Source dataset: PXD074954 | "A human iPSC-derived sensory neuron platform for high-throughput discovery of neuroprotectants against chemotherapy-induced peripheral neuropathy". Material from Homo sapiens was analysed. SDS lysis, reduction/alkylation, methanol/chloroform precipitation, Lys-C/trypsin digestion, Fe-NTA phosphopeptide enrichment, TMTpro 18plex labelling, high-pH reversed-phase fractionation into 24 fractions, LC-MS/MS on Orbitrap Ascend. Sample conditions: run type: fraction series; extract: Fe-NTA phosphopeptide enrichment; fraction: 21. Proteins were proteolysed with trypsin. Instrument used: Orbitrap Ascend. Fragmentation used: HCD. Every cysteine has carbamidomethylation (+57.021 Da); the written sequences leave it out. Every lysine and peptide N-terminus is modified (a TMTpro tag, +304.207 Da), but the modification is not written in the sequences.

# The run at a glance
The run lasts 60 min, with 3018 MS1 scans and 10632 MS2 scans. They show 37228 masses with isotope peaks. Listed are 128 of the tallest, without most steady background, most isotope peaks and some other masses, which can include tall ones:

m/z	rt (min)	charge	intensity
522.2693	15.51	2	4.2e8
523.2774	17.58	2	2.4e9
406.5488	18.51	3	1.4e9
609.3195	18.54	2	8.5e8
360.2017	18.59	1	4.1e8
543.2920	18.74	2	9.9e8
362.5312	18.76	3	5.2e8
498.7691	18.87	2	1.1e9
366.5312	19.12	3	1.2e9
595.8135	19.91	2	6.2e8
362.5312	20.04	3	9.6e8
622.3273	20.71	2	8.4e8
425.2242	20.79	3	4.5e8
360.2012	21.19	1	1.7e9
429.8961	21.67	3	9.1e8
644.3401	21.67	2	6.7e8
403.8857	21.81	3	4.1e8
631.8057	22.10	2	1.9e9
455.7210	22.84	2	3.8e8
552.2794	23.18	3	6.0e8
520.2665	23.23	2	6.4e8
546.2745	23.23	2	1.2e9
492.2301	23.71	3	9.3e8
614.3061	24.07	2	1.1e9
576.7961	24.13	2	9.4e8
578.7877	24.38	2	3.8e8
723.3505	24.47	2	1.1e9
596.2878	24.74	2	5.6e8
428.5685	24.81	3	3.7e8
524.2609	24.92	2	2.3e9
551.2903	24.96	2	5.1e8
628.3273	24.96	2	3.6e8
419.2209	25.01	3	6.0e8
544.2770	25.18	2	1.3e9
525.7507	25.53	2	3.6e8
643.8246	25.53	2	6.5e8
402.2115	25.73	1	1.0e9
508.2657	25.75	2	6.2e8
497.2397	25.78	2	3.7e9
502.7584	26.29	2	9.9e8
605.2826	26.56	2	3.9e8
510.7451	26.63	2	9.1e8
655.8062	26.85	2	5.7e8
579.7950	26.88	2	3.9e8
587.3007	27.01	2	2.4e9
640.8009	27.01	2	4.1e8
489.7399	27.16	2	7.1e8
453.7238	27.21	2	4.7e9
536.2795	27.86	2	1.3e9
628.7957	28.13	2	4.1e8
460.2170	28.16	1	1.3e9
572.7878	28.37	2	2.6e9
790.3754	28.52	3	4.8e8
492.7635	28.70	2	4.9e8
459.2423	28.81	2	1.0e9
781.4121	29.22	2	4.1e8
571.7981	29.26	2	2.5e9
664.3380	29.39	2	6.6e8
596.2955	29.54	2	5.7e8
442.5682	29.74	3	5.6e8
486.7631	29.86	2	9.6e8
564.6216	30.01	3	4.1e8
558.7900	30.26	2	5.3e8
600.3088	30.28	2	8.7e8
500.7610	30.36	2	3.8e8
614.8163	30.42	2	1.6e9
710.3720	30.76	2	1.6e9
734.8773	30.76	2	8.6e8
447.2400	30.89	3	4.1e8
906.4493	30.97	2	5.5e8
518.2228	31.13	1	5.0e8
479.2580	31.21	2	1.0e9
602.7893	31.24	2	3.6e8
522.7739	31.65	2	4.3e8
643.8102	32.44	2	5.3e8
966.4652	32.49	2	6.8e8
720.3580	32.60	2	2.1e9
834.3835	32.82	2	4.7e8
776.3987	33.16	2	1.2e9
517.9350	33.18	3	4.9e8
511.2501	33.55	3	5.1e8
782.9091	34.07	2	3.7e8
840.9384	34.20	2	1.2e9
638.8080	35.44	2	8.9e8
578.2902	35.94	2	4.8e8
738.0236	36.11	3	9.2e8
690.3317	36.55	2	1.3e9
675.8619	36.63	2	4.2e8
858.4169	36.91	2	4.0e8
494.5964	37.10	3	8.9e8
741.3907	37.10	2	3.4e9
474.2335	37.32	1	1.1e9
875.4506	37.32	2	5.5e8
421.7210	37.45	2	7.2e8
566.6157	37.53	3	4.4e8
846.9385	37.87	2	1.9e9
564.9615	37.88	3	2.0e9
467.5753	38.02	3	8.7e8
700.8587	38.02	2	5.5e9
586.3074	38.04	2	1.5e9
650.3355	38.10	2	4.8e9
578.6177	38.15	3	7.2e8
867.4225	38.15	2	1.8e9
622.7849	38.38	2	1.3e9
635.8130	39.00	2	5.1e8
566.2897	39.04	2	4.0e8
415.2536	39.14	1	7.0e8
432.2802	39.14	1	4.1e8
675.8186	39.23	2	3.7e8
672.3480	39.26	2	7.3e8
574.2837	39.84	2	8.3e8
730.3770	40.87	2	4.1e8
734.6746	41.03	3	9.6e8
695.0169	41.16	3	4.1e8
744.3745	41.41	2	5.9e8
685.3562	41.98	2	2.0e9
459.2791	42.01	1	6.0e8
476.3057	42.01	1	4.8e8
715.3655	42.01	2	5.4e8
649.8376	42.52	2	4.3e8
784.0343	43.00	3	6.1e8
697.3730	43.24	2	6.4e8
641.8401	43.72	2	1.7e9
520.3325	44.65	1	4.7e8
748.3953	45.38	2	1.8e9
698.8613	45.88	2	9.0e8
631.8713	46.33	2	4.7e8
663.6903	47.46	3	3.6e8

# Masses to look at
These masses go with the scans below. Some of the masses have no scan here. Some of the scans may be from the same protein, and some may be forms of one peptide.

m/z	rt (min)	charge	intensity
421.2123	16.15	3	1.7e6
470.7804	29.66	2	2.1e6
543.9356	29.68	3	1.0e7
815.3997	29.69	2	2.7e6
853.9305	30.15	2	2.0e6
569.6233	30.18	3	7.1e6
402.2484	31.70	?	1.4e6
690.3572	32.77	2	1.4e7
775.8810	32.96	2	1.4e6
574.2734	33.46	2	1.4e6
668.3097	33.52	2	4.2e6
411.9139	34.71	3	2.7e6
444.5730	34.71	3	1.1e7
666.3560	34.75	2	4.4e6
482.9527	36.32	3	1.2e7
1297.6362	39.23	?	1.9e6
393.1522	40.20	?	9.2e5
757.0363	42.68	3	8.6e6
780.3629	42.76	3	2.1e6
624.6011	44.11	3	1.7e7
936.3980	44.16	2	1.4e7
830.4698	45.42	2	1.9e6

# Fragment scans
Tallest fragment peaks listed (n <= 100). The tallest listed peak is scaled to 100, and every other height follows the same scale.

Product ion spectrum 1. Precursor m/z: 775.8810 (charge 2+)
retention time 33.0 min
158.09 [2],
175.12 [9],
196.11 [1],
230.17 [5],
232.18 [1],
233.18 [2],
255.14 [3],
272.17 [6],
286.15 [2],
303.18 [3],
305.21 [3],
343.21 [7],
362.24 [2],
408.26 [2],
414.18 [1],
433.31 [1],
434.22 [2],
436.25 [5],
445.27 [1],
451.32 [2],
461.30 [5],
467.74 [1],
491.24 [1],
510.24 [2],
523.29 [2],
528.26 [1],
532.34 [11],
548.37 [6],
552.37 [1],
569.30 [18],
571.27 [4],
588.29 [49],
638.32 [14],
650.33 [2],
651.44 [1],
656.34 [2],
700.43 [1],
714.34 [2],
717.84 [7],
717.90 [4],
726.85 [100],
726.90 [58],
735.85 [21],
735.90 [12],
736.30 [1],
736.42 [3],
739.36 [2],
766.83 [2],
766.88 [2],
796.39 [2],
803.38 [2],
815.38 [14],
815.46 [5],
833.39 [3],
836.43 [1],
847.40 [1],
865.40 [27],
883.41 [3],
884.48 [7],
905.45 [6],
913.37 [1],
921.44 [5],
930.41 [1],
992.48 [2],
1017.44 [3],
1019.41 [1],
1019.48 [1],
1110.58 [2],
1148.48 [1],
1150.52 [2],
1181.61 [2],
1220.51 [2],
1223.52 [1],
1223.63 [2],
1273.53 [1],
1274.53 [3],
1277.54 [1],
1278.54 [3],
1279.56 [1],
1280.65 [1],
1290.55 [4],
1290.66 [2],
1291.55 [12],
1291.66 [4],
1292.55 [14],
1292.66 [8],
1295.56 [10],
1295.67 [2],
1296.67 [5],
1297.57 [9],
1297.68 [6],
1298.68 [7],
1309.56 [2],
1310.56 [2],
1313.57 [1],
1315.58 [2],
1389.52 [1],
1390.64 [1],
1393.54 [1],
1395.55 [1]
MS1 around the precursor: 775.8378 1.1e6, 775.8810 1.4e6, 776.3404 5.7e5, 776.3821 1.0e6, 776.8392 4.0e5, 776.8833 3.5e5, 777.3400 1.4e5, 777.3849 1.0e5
Peak labels: 175.12 [y1 +R], 272.17 [y2 +P], 343.21 [y3 +A], 569.30 [y5 +PE], 736.30 [y6 +S[+79.9663]], 1019.41 [y9 +PAD], 362.24 [b1 +G], 461.30 [b2 +V], 532.34 [b3 +A], 700.43 [b5 +PA], 815.46 [b6 +D], 158.09 [y1-NH3], 255.14 [y2-NH3], 921.44 [y9-H3PO4], 992.48 [y10-H3PO4], 884.48 [b7-H3PO4], 1110.58 [b9-H3PO4], 1181.61 [b10-H3PO4], 433.31 [a2], 766.88 [precursor-H2O 2+], 305.21 [tag ion]
Putative IDs:
* GVAPADS[+79.9663]PEAPR - high, 99%

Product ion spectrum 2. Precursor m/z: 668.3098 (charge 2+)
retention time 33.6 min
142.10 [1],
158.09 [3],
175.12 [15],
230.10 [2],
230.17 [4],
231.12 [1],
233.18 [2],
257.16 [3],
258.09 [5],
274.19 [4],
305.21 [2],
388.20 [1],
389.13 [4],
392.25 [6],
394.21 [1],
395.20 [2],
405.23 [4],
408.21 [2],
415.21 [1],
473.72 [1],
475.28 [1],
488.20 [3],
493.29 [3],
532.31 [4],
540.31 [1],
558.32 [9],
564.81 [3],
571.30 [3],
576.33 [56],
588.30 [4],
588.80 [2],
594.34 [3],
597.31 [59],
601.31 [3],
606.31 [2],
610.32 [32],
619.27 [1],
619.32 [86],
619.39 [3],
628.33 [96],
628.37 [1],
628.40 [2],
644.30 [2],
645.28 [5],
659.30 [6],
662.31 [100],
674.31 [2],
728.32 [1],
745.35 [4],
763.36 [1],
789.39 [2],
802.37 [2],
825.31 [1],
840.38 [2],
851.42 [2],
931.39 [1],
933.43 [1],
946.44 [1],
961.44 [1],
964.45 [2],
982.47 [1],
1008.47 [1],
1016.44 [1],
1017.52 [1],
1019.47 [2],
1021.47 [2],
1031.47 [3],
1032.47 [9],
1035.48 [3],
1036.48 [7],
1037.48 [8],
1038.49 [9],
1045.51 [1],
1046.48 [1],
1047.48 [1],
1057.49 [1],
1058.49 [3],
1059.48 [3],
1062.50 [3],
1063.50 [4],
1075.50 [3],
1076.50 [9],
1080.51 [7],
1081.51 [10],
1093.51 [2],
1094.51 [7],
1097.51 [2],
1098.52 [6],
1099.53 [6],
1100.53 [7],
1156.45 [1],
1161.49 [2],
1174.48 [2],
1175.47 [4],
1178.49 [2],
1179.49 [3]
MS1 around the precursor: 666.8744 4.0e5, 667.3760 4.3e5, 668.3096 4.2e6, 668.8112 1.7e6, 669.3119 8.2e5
Peak labels: 175.12 [y1 +R], 274.19 [y2 +V], 405.23 [y3 +M], 662.31 [y5 +PC], 392.25 [b1 +S], 493.29 [b2 +T], 674.31 [b3 +T[+79.9663]], 931.39 [b5 +PC], 1161.49 [b7 +MV], 158.09 [y1-NH3], 257.16 [y2-NH3], 388.20 [y3-NH3], 645.28 [y5-NH3], 745.35 [y6-H3PO4], 825.31 [y6-H2O], 475.28 [b2-H2O], 576.33 [b3-H3PO4], 964.45 [b6-H3PO4], 619.32 [precursor-H3PO4 2+], 659.30 [precursor-H2O 2+], 230.10 [internal-PC-CO], 231.12 [internal-MV], 258.09 [internal-PC], 389.13 [internal-PCM], 488.20 [internal-PCMV], 305.21 [tag ion]
Putative IDs:
* STT[+79.9663]PCMVR - fairly high, 95%

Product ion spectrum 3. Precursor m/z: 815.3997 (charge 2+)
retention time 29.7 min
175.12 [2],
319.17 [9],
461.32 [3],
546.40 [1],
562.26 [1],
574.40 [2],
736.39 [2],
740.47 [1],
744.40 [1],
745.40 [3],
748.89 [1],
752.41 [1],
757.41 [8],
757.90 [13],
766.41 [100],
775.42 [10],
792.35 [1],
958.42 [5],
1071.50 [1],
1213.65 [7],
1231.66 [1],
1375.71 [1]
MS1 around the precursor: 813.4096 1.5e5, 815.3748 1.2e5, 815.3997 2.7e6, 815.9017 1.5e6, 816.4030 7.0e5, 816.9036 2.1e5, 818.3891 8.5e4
Peak labels: 175.12 [y1 +R], 319.17 [y3 +SG], 562.26 [y5 +QD], 792.35 [y7 +TE], 461.32 [b1 +R], 574.40 [b2 +L], 958.42 [y9-H3PO4], 1071.50 [y10-H3PO4], 740.47 [b4-H3PO4], 1213.65 [b8-H3PO4], 546.40 [a2], 766.41 [precursor-H3PO4 2+]
Putative IDs:
* RLPS[+79.9663]TEQDSGR - high, 98%

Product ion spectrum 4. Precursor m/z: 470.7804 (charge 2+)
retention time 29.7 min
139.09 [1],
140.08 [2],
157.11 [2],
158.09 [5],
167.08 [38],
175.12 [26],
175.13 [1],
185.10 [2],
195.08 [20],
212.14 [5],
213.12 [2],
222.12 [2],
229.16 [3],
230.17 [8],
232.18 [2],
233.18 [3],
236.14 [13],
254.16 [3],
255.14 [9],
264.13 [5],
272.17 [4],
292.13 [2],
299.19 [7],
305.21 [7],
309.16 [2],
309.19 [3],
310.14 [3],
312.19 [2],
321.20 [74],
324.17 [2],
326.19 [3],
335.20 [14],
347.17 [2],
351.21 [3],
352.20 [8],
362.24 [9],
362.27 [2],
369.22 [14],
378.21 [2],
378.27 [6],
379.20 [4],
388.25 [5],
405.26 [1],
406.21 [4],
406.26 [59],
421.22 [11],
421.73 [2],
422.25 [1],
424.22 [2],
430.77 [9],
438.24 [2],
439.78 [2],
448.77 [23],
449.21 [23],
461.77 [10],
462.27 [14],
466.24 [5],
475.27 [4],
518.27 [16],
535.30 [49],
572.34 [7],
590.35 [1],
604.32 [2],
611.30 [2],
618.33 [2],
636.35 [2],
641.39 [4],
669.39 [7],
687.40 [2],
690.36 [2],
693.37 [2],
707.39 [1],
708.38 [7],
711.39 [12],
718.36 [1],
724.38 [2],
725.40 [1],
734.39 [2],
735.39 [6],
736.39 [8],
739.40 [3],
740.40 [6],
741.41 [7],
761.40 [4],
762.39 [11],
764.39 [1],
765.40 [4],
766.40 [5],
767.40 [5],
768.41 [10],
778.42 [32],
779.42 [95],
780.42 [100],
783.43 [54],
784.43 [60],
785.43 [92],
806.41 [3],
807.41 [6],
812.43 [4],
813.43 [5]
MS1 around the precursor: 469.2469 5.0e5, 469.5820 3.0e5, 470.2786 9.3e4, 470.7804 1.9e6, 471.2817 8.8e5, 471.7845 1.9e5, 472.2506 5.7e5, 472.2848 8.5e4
Peak labels: none made
Putative IDs: not identified

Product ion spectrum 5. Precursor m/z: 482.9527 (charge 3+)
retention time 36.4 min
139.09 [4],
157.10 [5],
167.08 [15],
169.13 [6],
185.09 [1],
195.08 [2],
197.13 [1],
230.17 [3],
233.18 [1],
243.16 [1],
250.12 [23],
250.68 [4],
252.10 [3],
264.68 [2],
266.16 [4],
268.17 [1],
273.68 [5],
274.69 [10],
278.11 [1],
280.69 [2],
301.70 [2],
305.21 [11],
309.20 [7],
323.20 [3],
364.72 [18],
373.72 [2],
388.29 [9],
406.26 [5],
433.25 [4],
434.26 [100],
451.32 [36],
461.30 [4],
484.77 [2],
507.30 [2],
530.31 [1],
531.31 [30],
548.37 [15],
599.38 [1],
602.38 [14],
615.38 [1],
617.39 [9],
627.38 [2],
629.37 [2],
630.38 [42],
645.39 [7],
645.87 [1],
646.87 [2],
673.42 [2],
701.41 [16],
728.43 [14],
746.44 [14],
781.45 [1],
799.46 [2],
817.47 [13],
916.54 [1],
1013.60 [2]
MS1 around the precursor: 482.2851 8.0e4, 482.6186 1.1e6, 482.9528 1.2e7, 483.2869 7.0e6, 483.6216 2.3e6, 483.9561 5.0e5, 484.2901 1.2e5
Peak labels: 451.32 [y1 +K], 548.37 [y2 +P], 274.69 [y2 2+], 617.39 [y3 +S[-18.0106]], 309.20 [y3 2+], 746.44 [y4 +E], 373.72 [y4 2+], 817.47 [y5 +A], 916.54 [y6 +V], 1013.60 [y7 +P], 507.30 [y7 2+], 434.26 [b1 +E], 531.31 [b2 +P], 630.38 [b3 +V], 701.41 [b4 +A], 599.38 [y3-H2O], 728.43 [y4-H2O], 364.72 [y4-H2O 2+], 799.46 [y5-H2O], 406.26 [a1], 602.38 [a3], 673.42 [a4], 139.09 [internal-S[-18.0106]P-CO], 167.08 [internal-S[-18.0106]P], 169.13 [internal-PV-CO], 197.13 [internal-PV], 268.17 [internal-PVA], 305.21 [tag ion]
Putative IDs:
* EPVAES[-18.0106]PK - fairly high, 90%

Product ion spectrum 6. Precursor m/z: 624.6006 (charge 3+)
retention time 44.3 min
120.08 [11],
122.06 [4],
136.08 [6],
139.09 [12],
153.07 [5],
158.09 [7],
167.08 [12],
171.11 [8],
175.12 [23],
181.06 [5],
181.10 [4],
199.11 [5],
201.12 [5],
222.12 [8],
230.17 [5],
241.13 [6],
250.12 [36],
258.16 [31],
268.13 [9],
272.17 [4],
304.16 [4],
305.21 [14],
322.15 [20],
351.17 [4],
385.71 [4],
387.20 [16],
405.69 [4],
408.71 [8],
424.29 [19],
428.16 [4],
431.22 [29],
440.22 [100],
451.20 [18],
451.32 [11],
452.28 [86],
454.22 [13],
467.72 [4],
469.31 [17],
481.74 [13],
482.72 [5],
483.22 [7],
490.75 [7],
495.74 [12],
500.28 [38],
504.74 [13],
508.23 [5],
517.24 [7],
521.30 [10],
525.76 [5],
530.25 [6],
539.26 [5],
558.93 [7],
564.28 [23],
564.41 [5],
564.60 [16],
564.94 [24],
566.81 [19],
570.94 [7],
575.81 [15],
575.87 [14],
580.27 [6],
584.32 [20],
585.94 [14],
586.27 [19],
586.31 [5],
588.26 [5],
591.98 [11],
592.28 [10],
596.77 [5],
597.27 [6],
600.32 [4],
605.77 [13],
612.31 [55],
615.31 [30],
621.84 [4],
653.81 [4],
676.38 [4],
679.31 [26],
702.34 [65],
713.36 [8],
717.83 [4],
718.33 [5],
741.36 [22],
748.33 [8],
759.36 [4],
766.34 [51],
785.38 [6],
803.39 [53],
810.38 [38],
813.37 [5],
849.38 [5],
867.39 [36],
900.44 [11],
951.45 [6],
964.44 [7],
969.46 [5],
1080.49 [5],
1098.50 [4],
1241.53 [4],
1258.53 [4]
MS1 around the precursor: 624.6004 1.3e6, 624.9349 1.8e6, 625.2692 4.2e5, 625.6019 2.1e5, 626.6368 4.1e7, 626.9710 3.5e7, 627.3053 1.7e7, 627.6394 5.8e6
Peak labels: 175.12 [y1 +R], 322.15 [y2 +M[+15.9949]], 451.20 [y3 +E], 564.28 [y4 +L], 679.31 [y5 +D], 766.34 [y6 +S], 867.39 [y7 +T], 964.44 [y8 +P], 482.72 [y8 2+], 452.28 [b1 +F], 612.31 [b2 +C], 741.36 [b3 +E], 158.09 [y1-NH3], 258.16 [y2-CH4SO], 153.07 [y2-NH3 2+], 387.20 [y3-CH4SO], 500.28 [y4-CH4SO], 615.31 [y5-CH4SO], 702.34 [y6-CH4SO], 748.33 [y6-H2O], 803.39 [y7-CH4SO], 849.38 [y7-H2O], 900.44 [y8-CH4SO], 517.24 [y9-H3PO4 2+], 810.38 [b4-H3PO4], 424.29 [a1], 584.32 [a2], 713.36 [a3], 120.08 [immonium F], 305.21 [tag ion]
Putative IDs:
* FCES[+79.9663]PTSDLEM[+15.9949]R - high, 99%

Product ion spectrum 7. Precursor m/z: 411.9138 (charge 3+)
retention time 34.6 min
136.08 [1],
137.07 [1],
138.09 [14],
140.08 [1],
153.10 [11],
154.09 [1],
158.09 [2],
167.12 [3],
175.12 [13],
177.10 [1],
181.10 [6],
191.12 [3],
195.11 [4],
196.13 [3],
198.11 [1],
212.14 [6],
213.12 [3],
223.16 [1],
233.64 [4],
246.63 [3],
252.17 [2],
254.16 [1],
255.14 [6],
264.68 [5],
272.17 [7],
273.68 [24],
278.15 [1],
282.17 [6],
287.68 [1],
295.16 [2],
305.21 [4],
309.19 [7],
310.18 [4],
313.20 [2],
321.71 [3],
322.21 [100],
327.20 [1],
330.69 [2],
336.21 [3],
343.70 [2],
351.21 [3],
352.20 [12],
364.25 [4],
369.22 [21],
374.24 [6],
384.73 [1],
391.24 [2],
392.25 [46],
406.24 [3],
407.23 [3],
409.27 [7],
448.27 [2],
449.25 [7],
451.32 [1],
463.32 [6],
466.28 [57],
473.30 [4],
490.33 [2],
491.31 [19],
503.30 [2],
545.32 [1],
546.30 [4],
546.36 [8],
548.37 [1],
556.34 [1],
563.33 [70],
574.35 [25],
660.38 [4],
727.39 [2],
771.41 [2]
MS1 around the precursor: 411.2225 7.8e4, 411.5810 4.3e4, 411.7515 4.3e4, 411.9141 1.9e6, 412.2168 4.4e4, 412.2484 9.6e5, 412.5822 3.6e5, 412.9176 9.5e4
Peak labels: 175.12 [y1 +R], 272.17 [y2 +P], 369.22 [y3 +P], 466.28 [y4 +P], 233.64 [y4 2+], 563.33 [y5 +P], 282.17 [y5 2+], 660.38 [y6 +P], 330.69 [y6 2+], 392.25 [b1 +S], 491.31 [b2 +V], 574.35 [b3 +T[-18.0106]], 158.09 [y1-NH3], 254.16 [y2-H2O], 255.14 [y2-NH3], 351.21 [y3-H2O], 352.20 [y3-NH3], 448.27 [y4-H2O], 449.25 [y4-NH3], 546.30 [y5-NH3], 473.30 [b2-H2O], 556.34 [b3-H2O], 364.25 [a1], 463.32 [a2], 546.36 [a3], 153.10 [internal-T[-18.0106]P-CO], 167.12 [internal-PP-CO], 181.10 [internal-T[-18.0106]P], 195.11 [internal-PP], 278.15 [internal-T[-18.0106]PP], 305.21 [tag ion]
Putative IDs:
* SVT[-18.0106]PPPPPR - fairly high, 90%

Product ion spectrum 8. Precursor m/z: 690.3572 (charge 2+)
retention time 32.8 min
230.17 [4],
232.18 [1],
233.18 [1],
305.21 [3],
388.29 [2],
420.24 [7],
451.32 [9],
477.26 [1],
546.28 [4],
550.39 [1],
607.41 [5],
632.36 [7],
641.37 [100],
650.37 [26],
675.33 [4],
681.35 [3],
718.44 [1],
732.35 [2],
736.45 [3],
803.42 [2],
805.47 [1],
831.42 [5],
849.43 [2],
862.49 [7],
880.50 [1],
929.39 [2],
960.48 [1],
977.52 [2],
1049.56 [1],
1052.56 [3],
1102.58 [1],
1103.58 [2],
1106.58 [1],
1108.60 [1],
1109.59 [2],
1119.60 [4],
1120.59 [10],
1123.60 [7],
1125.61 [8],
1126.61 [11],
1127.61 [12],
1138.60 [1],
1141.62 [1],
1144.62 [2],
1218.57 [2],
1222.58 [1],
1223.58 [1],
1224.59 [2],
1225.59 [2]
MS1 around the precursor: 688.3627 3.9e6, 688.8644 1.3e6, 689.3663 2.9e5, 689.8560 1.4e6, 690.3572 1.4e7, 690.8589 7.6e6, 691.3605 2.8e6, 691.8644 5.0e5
Peak labels: 451.32 [y1 +K], 550.39 [y2 +V], 607.41 [y3 +G], 736.45 [y4 +E], 420.24 [b1 +D], 477.26 [b2 +G], 929.39 [b6], 718.44 [y4-H2O], 805.47 [y5-H3PO4], 862.49 [y6-H3PO4], 546.28 [b3-H3PO4], 675.33 [b4-H3PO4], 732.35 [b5-H3PO4], 831.42 [b6-H3PO4], 641.37 [precursor-H3PO4 2+], 681.35 [precursor-H2O 2+], 305.21 [tag ion]
Putative IDs:
* DGS[+79.9663]EGVK - high, 99%

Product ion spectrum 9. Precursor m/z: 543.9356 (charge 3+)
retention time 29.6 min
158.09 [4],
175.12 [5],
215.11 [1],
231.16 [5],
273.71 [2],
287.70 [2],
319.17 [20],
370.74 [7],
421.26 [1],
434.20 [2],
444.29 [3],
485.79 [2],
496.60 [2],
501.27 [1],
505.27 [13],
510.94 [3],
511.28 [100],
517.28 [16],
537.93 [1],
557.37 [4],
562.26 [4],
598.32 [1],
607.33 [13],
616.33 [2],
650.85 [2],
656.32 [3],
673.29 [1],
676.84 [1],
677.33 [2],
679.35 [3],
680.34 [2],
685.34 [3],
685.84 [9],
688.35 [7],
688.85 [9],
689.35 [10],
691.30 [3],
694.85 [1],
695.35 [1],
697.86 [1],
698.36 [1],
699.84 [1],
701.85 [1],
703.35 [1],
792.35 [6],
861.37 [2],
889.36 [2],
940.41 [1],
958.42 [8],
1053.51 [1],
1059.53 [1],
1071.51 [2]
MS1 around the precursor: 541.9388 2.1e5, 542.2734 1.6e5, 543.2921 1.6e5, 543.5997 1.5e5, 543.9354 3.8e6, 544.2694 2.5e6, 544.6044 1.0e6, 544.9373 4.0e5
The same neutral mass as scan 3, in a different charge state and at about the same time. Recurring here: scan 3's y1, y3, y5 and y7.
Peak labels: 175.12 [y1 +R], 319.17 [y3 +SG], 434.20 [y4 +D], 562.26 [y5 +Q], 691.30 [y6 +E], 792.35 [y7 +T], 231.16 [b1 2+ +R], 287.70 [b2 2+ +L], 656.32 [b8 2+], 699.84 [b9 2+ +S], 158.09 [y1-NH3], 215.11 [y2-NH3], 673.29 [y6-H2O], 861.37 [y8-H3PO4], 958.42 [y9-H3PO4], 1071.51 [y10-H3PO4], 557.37 [b2-NH3], 370.74 [b4-H3PO4 2+], 421.26 [b5-H3PO4 2+], 485.79 [b6-H3PO4 2+], 607.33 [b8-H3PO4 2+], 650.85 [b9-H3PO4 2+], 679.35 [b10-H3PO4 2+], 511.28 [precursor-H3PO4 3+], 537.93 [precursor-H2O 3+]
Putative IDs:
* RLPS[+79.9663]TEQDSGR - high, 99%

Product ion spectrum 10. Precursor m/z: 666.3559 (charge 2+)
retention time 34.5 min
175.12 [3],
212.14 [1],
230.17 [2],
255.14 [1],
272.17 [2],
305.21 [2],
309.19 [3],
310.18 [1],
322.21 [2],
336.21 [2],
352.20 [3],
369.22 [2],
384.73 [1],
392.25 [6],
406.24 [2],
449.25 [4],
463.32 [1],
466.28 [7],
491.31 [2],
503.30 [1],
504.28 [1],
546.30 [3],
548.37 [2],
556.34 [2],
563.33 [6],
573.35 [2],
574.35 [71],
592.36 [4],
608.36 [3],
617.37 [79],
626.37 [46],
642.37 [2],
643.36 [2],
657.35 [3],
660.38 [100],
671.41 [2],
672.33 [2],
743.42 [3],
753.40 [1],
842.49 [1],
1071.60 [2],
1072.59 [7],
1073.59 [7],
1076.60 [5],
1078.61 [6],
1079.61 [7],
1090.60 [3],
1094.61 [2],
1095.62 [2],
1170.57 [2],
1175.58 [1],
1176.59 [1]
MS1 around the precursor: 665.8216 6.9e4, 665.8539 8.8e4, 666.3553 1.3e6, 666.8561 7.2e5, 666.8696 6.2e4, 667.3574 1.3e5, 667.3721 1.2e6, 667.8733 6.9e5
Relative to scan 7, this peptide measures about 97.98 Da heavier. Recurring here: that scan's b1, b2, y1, y2, y3, y4, y5 and y6. Moved by the same mass: scan 7's b3 to 672.33.
Peak labels: 175.12 [y1 +R], 272.17 [y2 +P], 369.22 [y3 +P], 466.28 [y4 +P], 563.33 [y5 +P], 660.38 [y6 +P], 392.25 [b1 +S], 491.31 [b2 +V], 672.33 [b3 +T[+79.9663]], 255.14 [y2-NH3], 352.20 [y3-NH3], 449.25 [y4-NH3], 546.30 [y5-NH3], 643.36 [y6-NH3], 743.42 [y7-H3PO4], 842.49 [y8-H3PO4], 574.35 [b3-H3PO4], 671.41 [b4-H3PO4], 463.32 [a2], 617.37 [precursor-H3PO4 2+], 657.35 [precursor-H2O 2+], 305.21 [tag ion]
Putative IDs:
* SVT[+79.9663]PPPPPR - high, 99%

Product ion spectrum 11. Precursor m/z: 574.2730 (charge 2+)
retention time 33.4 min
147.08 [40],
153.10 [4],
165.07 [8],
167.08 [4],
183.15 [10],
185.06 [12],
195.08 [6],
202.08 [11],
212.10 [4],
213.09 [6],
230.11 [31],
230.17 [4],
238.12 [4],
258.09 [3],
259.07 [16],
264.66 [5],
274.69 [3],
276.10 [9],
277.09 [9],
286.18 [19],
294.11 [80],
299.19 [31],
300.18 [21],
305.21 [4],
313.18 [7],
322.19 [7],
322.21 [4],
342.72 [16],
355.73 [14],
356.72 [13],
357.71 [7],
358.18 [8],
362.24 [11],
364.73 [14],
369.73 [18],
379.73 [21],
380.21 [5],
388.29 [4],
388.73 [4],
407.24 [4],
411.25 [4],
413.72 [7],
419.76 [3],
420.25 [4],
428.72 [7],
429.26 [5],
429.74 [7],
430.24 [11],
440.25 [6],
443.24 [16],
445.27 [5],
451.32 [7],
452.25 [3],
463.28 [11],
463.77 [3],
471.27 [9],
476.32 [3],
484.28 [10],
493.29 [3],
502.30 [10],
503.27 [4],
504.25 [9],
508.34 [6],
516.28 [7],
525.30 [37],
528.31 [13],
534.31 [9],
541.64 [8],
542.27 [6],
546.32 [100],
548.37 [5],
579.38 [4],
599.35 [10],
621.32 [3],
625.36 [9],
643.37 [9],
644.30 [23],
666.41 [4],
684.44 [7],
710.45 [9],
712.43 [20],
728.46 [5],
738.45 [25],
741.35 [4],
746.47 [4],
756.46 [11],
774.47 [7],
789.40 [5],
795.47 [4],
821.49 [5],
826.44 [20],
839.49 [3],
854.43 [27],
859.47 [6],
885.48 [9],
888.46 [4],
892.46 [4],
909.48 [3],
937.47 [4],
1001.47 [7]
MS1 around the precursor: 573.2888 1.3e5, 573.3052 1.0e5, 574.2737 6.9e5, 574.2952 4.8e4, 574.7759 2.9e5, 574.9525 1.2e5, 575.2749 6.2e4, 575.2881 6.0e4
Peak labels: 147.08 [y1 +Q], 294.11 [y2 +M[+15.9949]], 504.25 [y4 +PL], 362.24 [b1 +G], 463.28 [b2 +T], 644.30 [b3 +T[+79.9663]], 741.35 [b4 +P], 854.43 [b5 +L], 1001.47 [b6 +M[+15.9949]], 230.11 [y2-CH4SO], 276.10 [y2-H2O], 277.09 [y2-NH3], 440.25 [y4-CH4SO], 445.27 [b2-H2O], 546.32 [b3-H3PO4], 643.37 [b4-H3PO4], 756.46 [b5-H3PO4], 937.47 [b6-CH4SO], 826.44 [a5], 542.27 [precursor-CH4SO 2+], 358.18 [internal-PLM[+15.9949]], 305.21 [tag ion]
Putative IDs:
* GTT[+79.9663]PLM[+15.9949]Q - high, 98%

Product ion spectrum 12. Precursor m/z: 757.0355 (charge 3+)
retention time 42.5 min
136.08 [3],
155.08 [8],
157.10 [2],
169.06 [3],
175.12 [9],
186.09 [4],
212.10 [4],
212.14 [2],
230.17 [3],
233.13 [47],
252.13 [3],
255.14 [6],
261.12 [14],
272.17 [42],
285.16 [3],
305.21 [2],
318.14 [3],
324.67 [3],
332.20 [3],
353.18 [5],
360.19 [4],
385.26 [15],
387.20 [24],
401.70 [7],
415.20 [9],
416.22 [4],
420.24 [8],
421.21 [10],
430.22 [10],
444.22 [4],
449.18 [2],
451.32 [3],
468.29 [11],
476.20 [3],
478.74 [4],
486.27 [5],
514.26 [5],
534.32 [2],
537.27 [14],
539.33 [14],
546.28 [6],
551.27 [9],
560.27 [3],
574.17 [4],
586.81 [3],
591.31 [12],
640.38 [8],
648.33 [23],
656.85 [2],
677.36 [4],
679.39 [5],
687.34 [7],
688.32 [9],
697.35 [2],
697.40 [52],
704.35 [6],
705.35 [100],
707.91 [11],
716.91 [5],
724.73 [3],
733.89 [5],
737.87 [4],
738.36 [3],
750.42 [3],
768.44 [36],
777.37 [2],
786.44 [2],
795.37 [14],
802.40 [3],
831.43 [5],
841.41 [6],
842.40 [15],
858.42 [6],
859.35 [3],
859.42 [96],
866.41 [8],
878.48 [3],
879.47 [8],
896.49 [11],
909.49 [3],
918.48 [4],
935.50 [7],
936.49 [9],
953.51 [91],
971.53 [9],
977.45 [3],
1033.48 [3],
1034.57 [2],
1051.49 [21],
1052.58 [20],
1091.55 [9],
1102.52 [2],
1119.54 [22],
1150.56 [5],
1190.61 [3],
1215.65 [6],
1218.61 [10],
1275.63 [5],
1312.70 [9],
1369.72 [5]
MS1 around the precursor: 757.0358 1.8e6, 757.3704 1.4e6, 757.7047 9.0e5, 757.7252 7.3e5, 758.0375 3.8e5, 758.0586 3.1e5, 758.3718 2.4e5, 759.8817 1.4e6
Peak labels: 175.12 [y1 +R], 272.17 [y2 +P], 385.26 [y3 +L], 738.36 [y6 +T[+79.9663]AT], 795.37 [y7 +G], 866.41 [y8 +A], 1051.49 [y10 +GQ], 1150.56 [y11 +V], 560.27 [y17 3+], 420.24 [b1 +N[+0.9840]], 591.31 [b3 +GN], 648.33 [b4 +G], 705.35 [b5 +G], 802.40 [b6 +P], 859.42 [b7 +G], 1119.54 [b9 +PY], 1218.61 [b10 +V], 1275.63 [b11 +G], 255.14 [y2-NH3], 468.29 [y4-H2O], 539.33 [y5-H2O], 640.38 [y6-H3PO4], 697.40 [y7-H3PO4], 777.37 [y7-H2O], 768.44 [y8-H3PO4], 896.49 [y9-H3PO4], 977.45 [y9-NH3], 953.51 [y10-H3PO4], 1033.48 [y10-H2O], 1052.58 [y11-H3PO4], 1215.65 [y12-H3PO4], 1312.70 [y13-H3PO4], 656.85 [y13-H3PO4 2+], 1369.72 [y14-H3PO4], 733.89 [y15-H3PO4 2+], 687.34 [b5-H2O], 688.32 [b5-NH3], 841.41 [b7-H2O], 842.40 [b7-NH3], 1102.52 [b9-NH3], 677.36 [a5], 831.43 [a7], 1091.55 [a9], 1190.61 [a10], 155.08 [internal-GP], 157.10 [internal-VG], 186.09 [internal-GQ], 212.10 [internal-GGP], 233.13 [internal-PY-CO], 252.13 [internal-PGP], 261.12 [internal-PY], 285.16 [internal-VGQ], 318.14 [internal-GPY], 360.19 [internal-PYV], 415.20 [internal-PGPY], 514.26 [internal-PGPYV], 136.08 [immonium Y], 305.21 [tag ion]
Putative IDs:
* N[+0.9840]GNGGPGPYVGQAGT[+79.9663]ATLPR - medium, 70%
* NGN[+0.9840]GGPGPYVGQAGT[+79.9663]ATLPR - very low, 15%

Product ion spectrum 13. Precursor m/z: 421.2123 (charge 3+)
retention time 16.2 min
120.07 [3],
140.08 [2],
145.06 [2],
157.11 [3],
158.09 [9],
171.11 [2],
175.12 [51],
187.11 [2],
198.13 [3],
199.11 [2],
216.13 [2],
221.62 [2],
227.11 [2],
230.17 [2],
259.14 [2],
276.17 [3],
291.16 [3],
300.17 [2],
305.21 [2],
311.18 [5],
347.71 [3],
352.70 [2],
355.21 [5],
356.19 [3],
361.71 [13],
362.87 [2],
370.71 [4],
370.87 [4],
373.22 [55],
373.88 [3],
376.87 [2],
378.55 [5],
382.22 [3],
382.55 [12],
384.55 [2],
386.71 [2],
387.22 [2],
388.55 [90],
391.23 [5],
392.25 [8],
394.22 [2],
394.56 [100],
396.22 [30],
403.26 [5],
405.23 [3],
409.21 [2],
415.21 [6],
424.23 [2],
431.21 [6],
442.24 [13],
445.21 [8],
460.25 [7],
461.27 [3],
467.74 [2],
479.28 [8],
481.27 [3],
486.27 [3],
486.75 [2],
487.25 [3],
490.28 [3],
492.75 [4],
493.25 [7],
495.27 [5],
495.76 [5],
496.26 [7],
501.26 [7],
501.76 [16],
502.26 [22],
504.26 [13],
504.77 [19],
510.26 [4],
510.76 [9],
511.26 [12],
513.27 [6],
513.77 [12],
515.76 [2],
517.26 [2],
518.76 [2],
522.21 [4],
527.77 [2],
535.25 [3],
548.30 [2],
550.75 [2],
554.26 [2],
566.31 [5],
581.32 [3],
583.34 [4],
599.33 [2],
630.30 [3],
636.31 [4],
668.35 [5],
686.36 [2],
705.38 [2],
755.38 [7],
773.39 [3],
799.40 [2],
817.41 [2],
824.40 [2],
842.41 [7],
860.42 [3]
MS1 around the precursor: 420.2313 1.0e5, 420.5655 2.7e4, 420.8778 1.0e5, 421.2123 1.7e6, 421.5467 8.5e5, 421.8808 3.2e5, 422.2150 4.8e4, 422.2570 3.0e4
Peak labels: 175.12 [y1 +R], 276.17 [y2 +T], 373.22 [y3 +P], 187.11 [y3 2+], 392.25 [b1 +S], 479.28 [b2 +S], 566.31 [b3 +S], 361.71 [b4 2+ +R], 445.21 [b5 2+ +S[+79.9663]], 157.11 [y1-H2O], 158.09 [y1-NH3], 259.14 [y2-NH3], 355.21 [y3-H2O], 356.19 [y3-NH3], 442.24 [y4-H3PO4], 522.21 [y4-H2O], 221.62 [y4-H3PO4 2+], 386.71 [y7-H3PO4 2+], 461.27 [b2-H2O], 548.30 [b3-H2O], 705.38 [b4-NH3], 352.70 [b4-H2O 2+], 396.22 [b5-H3PO4 2+], 495.27 [b7-H3PO4 2+], 535.25 [b7-H2O 2+], 388.55 [precursor-H3PO4 3+], 415.21 [precursor-H2O 3+], 171.11 [internal-PT-CO], 199.11 [internal-PT], 305.21 [tag ion]
Putative IDs:
* SSSRS[+79.9663]PTR - high, 98%

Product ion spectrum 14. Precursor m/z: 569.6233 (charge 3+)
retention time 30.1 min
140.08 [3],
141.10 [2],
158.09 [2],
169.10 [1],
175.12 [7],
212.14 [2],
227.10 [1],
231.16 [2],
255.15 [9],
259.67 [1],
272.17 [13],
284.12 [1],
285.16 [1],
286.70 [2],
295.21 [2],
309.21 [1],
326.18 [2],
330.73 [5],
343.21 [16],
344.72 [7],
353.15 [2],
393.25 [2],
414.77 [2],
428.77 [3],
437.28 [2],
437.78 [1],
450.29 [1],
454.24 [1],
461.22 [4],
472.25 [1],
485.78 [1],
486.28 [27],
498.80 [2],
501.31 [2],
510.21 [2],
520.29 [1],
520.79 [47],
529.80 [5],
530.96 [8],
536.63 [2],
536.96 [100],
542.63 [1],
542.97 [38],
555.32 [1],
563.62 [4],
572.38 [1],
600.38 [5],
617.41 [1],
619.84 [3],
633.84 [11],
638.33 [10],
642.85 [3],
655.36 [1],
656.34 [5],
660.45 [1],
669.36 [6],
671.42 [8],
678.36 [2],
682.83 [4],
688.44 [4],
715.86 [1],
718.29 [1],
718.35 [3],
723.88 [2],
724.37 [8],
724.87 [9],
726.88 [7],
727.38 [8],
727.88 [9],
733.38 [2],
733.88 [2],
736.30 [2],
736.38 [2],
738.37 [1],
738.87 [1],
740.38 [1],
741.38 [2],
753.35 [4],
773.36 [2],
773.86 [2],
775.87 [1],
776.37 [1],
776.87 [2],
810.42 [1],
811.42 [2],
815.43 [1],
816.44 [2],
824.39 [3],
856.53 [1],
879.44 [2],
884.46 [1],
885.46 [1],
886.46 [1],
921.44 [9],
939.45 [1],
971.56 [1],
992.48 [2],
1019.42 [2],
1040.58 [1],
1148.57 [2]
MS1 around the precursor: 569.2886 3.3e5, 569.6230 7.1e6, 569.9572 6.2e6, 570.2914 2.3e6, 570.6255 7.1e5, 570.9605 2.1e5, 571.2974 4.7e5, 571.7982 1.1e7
Against scan 1, the neutral mass is about 156.10 Da heavier. Recurring here: scan 1's y1, y2, y3, y6 and y9. Shifted by that mass: scan 1's b2 to 617.41 (b3 here), b3 to 688.44 (b4 here), b5 to 856.53 (b6 here), b6 to 971.56 (b7 here).
Peak labels: 175.12 [y1 +R], 272.17 [y2 +P], 343.21 [y3 +A], 472.25 [y4 +E], 285.16 [y5 2+ +P], 736.30 [y6 +S[+79.9663]], 1019.42 [y9 +PAD], 510.21 [y9 2+], 231.16 [b1 2+ +R], 259.67 [b2 2+ +G], 617.41 [b3 +V], 309.21 [b3 2+], 688.44 [b4 +A], 344.72 [b4 2+], 393.25 [b5 2+ +P], 856.53 [b6 +A], 428.77 [b6 2+], 971.56 [b7 +D], 486.28 [b7 2+], 682.83 [b10 2+ +S[+79.9663]PE], 718.35 [b11 2+ +A], 158.09 [y1-NH3], 255.15 [y2-NH3], 326.18 [y3-NH3], 454.24 [y4-H2O], 638.33 [y6-H3PO4], 718.29 [y6-H2O], 753.35 [y7-H3PO4], 824.39 [y8-H3PO4], 921.44 [y9-H3PO4], 461.22 [y9-H3PO4 2+], 992.48 [y10-H3PO4], 1148.57 [y12-H3PO4], 501.31 [b2-NH3], 600.38 [b3-NH3], 671.42 [b4-NH3], 1040.58 [b8-H3PO4], 520.79 [b8-H3PO4 2+], 633.84 [b10-H3PO4 2+], 669.36 [b11-H3PO4 2+], 660.45 [a4], 536.96 [precursor-H3PO4 3+], 563.62 [precursor-H2O 3+], 141.10 [internal-AP-CO], 169.10 [internal-AP], 227.10 [internal-PE], 284.12 [internal-PAD]
Putative IDs:
* RGVAPADS[+79.9663]PEAPR - high, 99%

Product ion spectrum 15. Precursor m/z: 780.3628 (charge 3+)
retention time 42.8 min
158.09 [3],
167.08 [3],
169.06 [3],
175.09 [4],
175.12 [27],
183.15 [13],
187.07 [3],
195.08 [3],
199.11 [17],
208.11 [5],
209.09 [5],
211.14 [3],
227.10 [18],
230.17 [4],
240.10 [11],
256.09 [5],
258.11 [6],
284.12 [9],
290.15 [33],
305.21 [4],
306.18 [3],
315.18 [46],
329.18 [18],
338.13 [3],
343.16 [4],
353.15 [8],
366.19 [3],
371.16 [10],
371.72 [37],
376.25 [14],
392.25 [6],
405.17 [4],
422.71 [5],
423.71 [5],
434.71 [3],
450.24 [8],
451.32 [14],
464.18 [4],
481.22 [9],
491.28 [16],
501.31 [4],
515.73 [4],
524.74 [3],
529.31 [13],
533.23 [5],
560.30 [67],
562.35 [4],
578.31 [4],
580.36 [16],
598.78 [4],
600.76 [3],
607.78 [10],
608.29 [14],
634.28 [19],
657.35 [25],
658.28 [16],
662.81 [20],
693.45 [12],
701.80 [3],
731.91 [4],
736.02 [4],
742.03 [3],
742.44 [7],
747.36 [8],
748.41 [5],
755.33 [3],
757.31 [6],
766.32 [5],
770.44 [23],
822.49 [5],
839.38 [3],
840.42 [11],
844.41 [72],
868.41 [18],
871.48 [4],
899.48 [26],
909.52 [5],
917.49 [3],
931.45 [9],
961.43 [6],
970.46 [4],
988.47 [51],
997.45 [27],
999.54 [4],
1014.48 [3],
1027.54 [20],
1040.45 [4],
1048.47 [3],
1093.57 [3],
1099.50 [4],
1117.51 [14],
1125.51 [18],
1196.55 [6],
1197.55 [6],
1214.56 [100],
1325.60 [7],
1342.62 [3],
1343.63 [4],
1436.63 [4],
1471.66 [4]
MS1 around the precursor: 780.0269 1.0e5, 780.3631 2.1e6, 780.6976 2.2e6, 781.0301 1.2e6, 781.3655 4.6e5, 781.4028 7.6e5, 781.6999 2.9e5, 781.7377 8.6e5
Peak labels: 175.12 [y1 +R], 290.15 [y2 +D], 405.17 [y3 +D], 533.23 [y4 +Q], 634.28 [y5 +T], 747.36 [y6 +L], 844.41 [y7 +P], 422.71 [y7 2+], 931.45 [y8 +S], 988.47 [y9 +G], 1117.51 [y10 +E], 1214.56 [y11 +P], 607.78 [y11 2+], 1342.62 [y12 +Q], 1471.66 [y13 +E], 376.25 [b1 +A], 491.28 [b2 +D], 658.28 [b3 +S[+79.9663]], 755.33 [b4 +P], 868.41 [b5 +L], 997.45 [b6 +E], 1125.51 [b7 +Q], 158.09 [y1-NH3], 970.46 [y9-H2O], 1099.50 [y10-H2O], 1196.55 [y11-H2O], 598.78 [y11-H2O 2+], 1325.60 [y12-NH3], 662.81 [y12-H2O 2+], 560.30 [b3-H3PO4], 657.35 [b4-H3PO4], 770.44 [b5-H3PO4], 899.48 [b6-H3PO4], 1027.54 [b7-H3PO4], 840.42 [a5], 169.06 [internal-EG-H2O], 183.15 [internal-PL-CO], 187.07 [internal-EG], 199.11 [internal-PE-CO], 209.09 [internal-PE-H2O], 211.14 [internal-PL], 227.10 [internal-PE], 240.10 [internal-EQ-H2O], 258.11 [internal-EQ], 284.12 [internal-PEG], 371.16 [internal-PEGS], 305.21 [tag ion], 608.29 [y11 2+ isotope], 1197.55 [y11-H2O isotope], 1343.63 [y12 isotope]
Putative IDs:
* ADS[+79.9663]PLEQPEGSPLTQDDR - high, 99%

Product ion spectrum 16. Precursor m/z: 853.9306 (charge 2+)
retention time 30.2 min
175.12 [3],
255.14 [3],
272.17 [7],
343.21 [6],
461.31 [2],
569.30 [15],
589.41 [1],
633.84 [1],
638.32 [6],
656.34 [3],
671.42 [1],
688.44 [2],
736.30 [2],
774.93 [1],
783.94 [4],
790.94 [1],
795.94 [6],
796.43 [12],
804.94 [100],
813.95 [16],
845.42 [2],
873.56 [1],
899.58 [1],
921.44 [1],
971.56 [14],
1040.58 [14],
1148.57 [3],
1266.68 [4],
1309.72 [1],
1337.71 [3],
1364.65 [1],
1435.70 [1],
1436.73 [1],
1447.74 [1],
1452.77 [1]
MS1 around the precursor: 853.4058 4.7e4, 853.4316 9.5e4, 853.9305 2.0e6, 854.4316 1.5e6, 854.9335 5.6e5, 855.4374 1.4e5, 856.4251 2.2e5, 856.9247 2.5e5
The same neutral mass as scan 14, in a different charge state and at about the same time. The peaks in common include that scan's b4, b7, y1, y2, y3 and y6.
Peak labels: 175.12 [y1 +R], 272.17 [y2 +P], 343.21 [y3 +A], 569.30 [y5 +PE], 736.30 [y6 +S[+79.9663]], 461.31 [b1 +R], 688.44 [b4 +GVA], 971.56 [b7 +PAD], 1364.65 [b10 +S[+79.9663]PE], 255.14 [y2-NH3], 638.32 [y6-H3PO4], 921.44 [y9-H3PO4], 1148.57 [y12-H3PO4], 671.42 [b4-NH3], 1040.58 [b8-H3PO4], 1266.68 [b10-H3PO4], 633.84 [b10-H3PO4 2+], 1337.71 [b11-H3PO4], 589.41 [a3], 804.94 [precursor-H3PO4 2+], 845.42 [precursor-NH3 2+]
Putative IDs:
* RGVAPADS[+79.9663]PEAPR - high, 99%

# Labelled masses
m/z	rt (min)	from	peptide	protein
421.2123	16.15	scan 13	SSSRS[+79.9663]PTR	LENG8
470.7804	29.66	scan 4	unknown	-
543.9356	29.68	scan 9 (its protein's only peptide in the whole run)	RLPS[+79.9663]TEQDSGR	HIVEP1 (rests on one peptide)
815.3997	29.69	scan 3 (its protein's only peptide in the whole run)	RLPS[+79.9663]TEQDSGR	HIVEP1 (rests on one peptide)
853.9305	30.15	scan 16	RGVAPADS[+79.9663]PEAPR	ANKIB1
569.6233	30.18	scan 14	RGVAPADS[+79.9663]PEAPR	ANKIB1
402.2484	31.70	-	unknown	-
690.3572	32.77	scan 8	DGS[+79.9663]EGVK	ANKIB1
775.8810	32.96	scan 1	GVAPADS[+79.9663]PEAPR	ANKIB1
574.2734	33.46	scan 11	GTT[+79.9663]PLM[+15.9949]Q	CTNND1
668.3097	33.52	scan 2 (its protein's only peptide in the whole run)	STT[+79.9663]PCMVR	ZHX2 (rests on one peptide)
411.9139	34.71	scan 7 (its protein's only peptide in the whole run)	SVT[-18.0106]PPPPPR	LATS1 (rests on one peptide)
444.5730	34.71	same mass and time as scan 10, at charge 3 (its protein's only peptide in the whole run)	SVT[+79.9663]PPPPPR	LATS1 (rests on one peptide)
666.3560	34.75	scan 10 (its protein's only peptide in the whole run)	SVT[+79.9663]PPPPPR	LATS1 (rests on one peptide)
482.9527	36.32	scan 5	EPVAES[-18.0106]PK	LENG8
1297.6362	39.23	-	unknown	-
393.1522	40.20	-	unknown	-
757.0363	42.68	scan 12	N[+0.9840]GNGGPGPYVGQAGT[+79.9663]ATLPR (uncertain)	CTNND1
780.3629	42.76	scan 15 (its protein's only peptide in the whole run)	ADS[+79.9663]PLEQPEGSPLTQDDR	CSF1 (rests on one peptide)
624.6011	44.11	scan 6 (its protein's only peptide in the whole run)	FCES[+79.9663]PTSDLEM[+15.9949]R	ZNF608 (rests on one peptide)
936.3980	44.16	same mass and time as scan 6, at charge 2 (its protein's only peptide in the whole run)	FCES[+79.9663]PTSDLEM[+15.9949]R	ZNF608 (rests on one peptide)
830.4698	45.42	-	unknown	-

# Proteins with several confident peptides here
- Scans 1, 8, 14 and 16: 3 peptides of Ankyrin repeat and IBR domain-containing protein 1 (ANKIB1, Q9P2G1). These scans cover residues 730-742 and 1006-1012 of its 1089 residues.
- Scans 5 and 13: 2 peptides of Leukocyte receptor cluster member 8 (LENG8, Q96PV6). These scans cover residues 346-353 and 423-430 of its 800 residues.
- Scans 11 and 12: 2 peptides of Catenin delta-1 (CTNND1, O60716). These scans cover residues 185-204 and 931-937 of its 968 residues.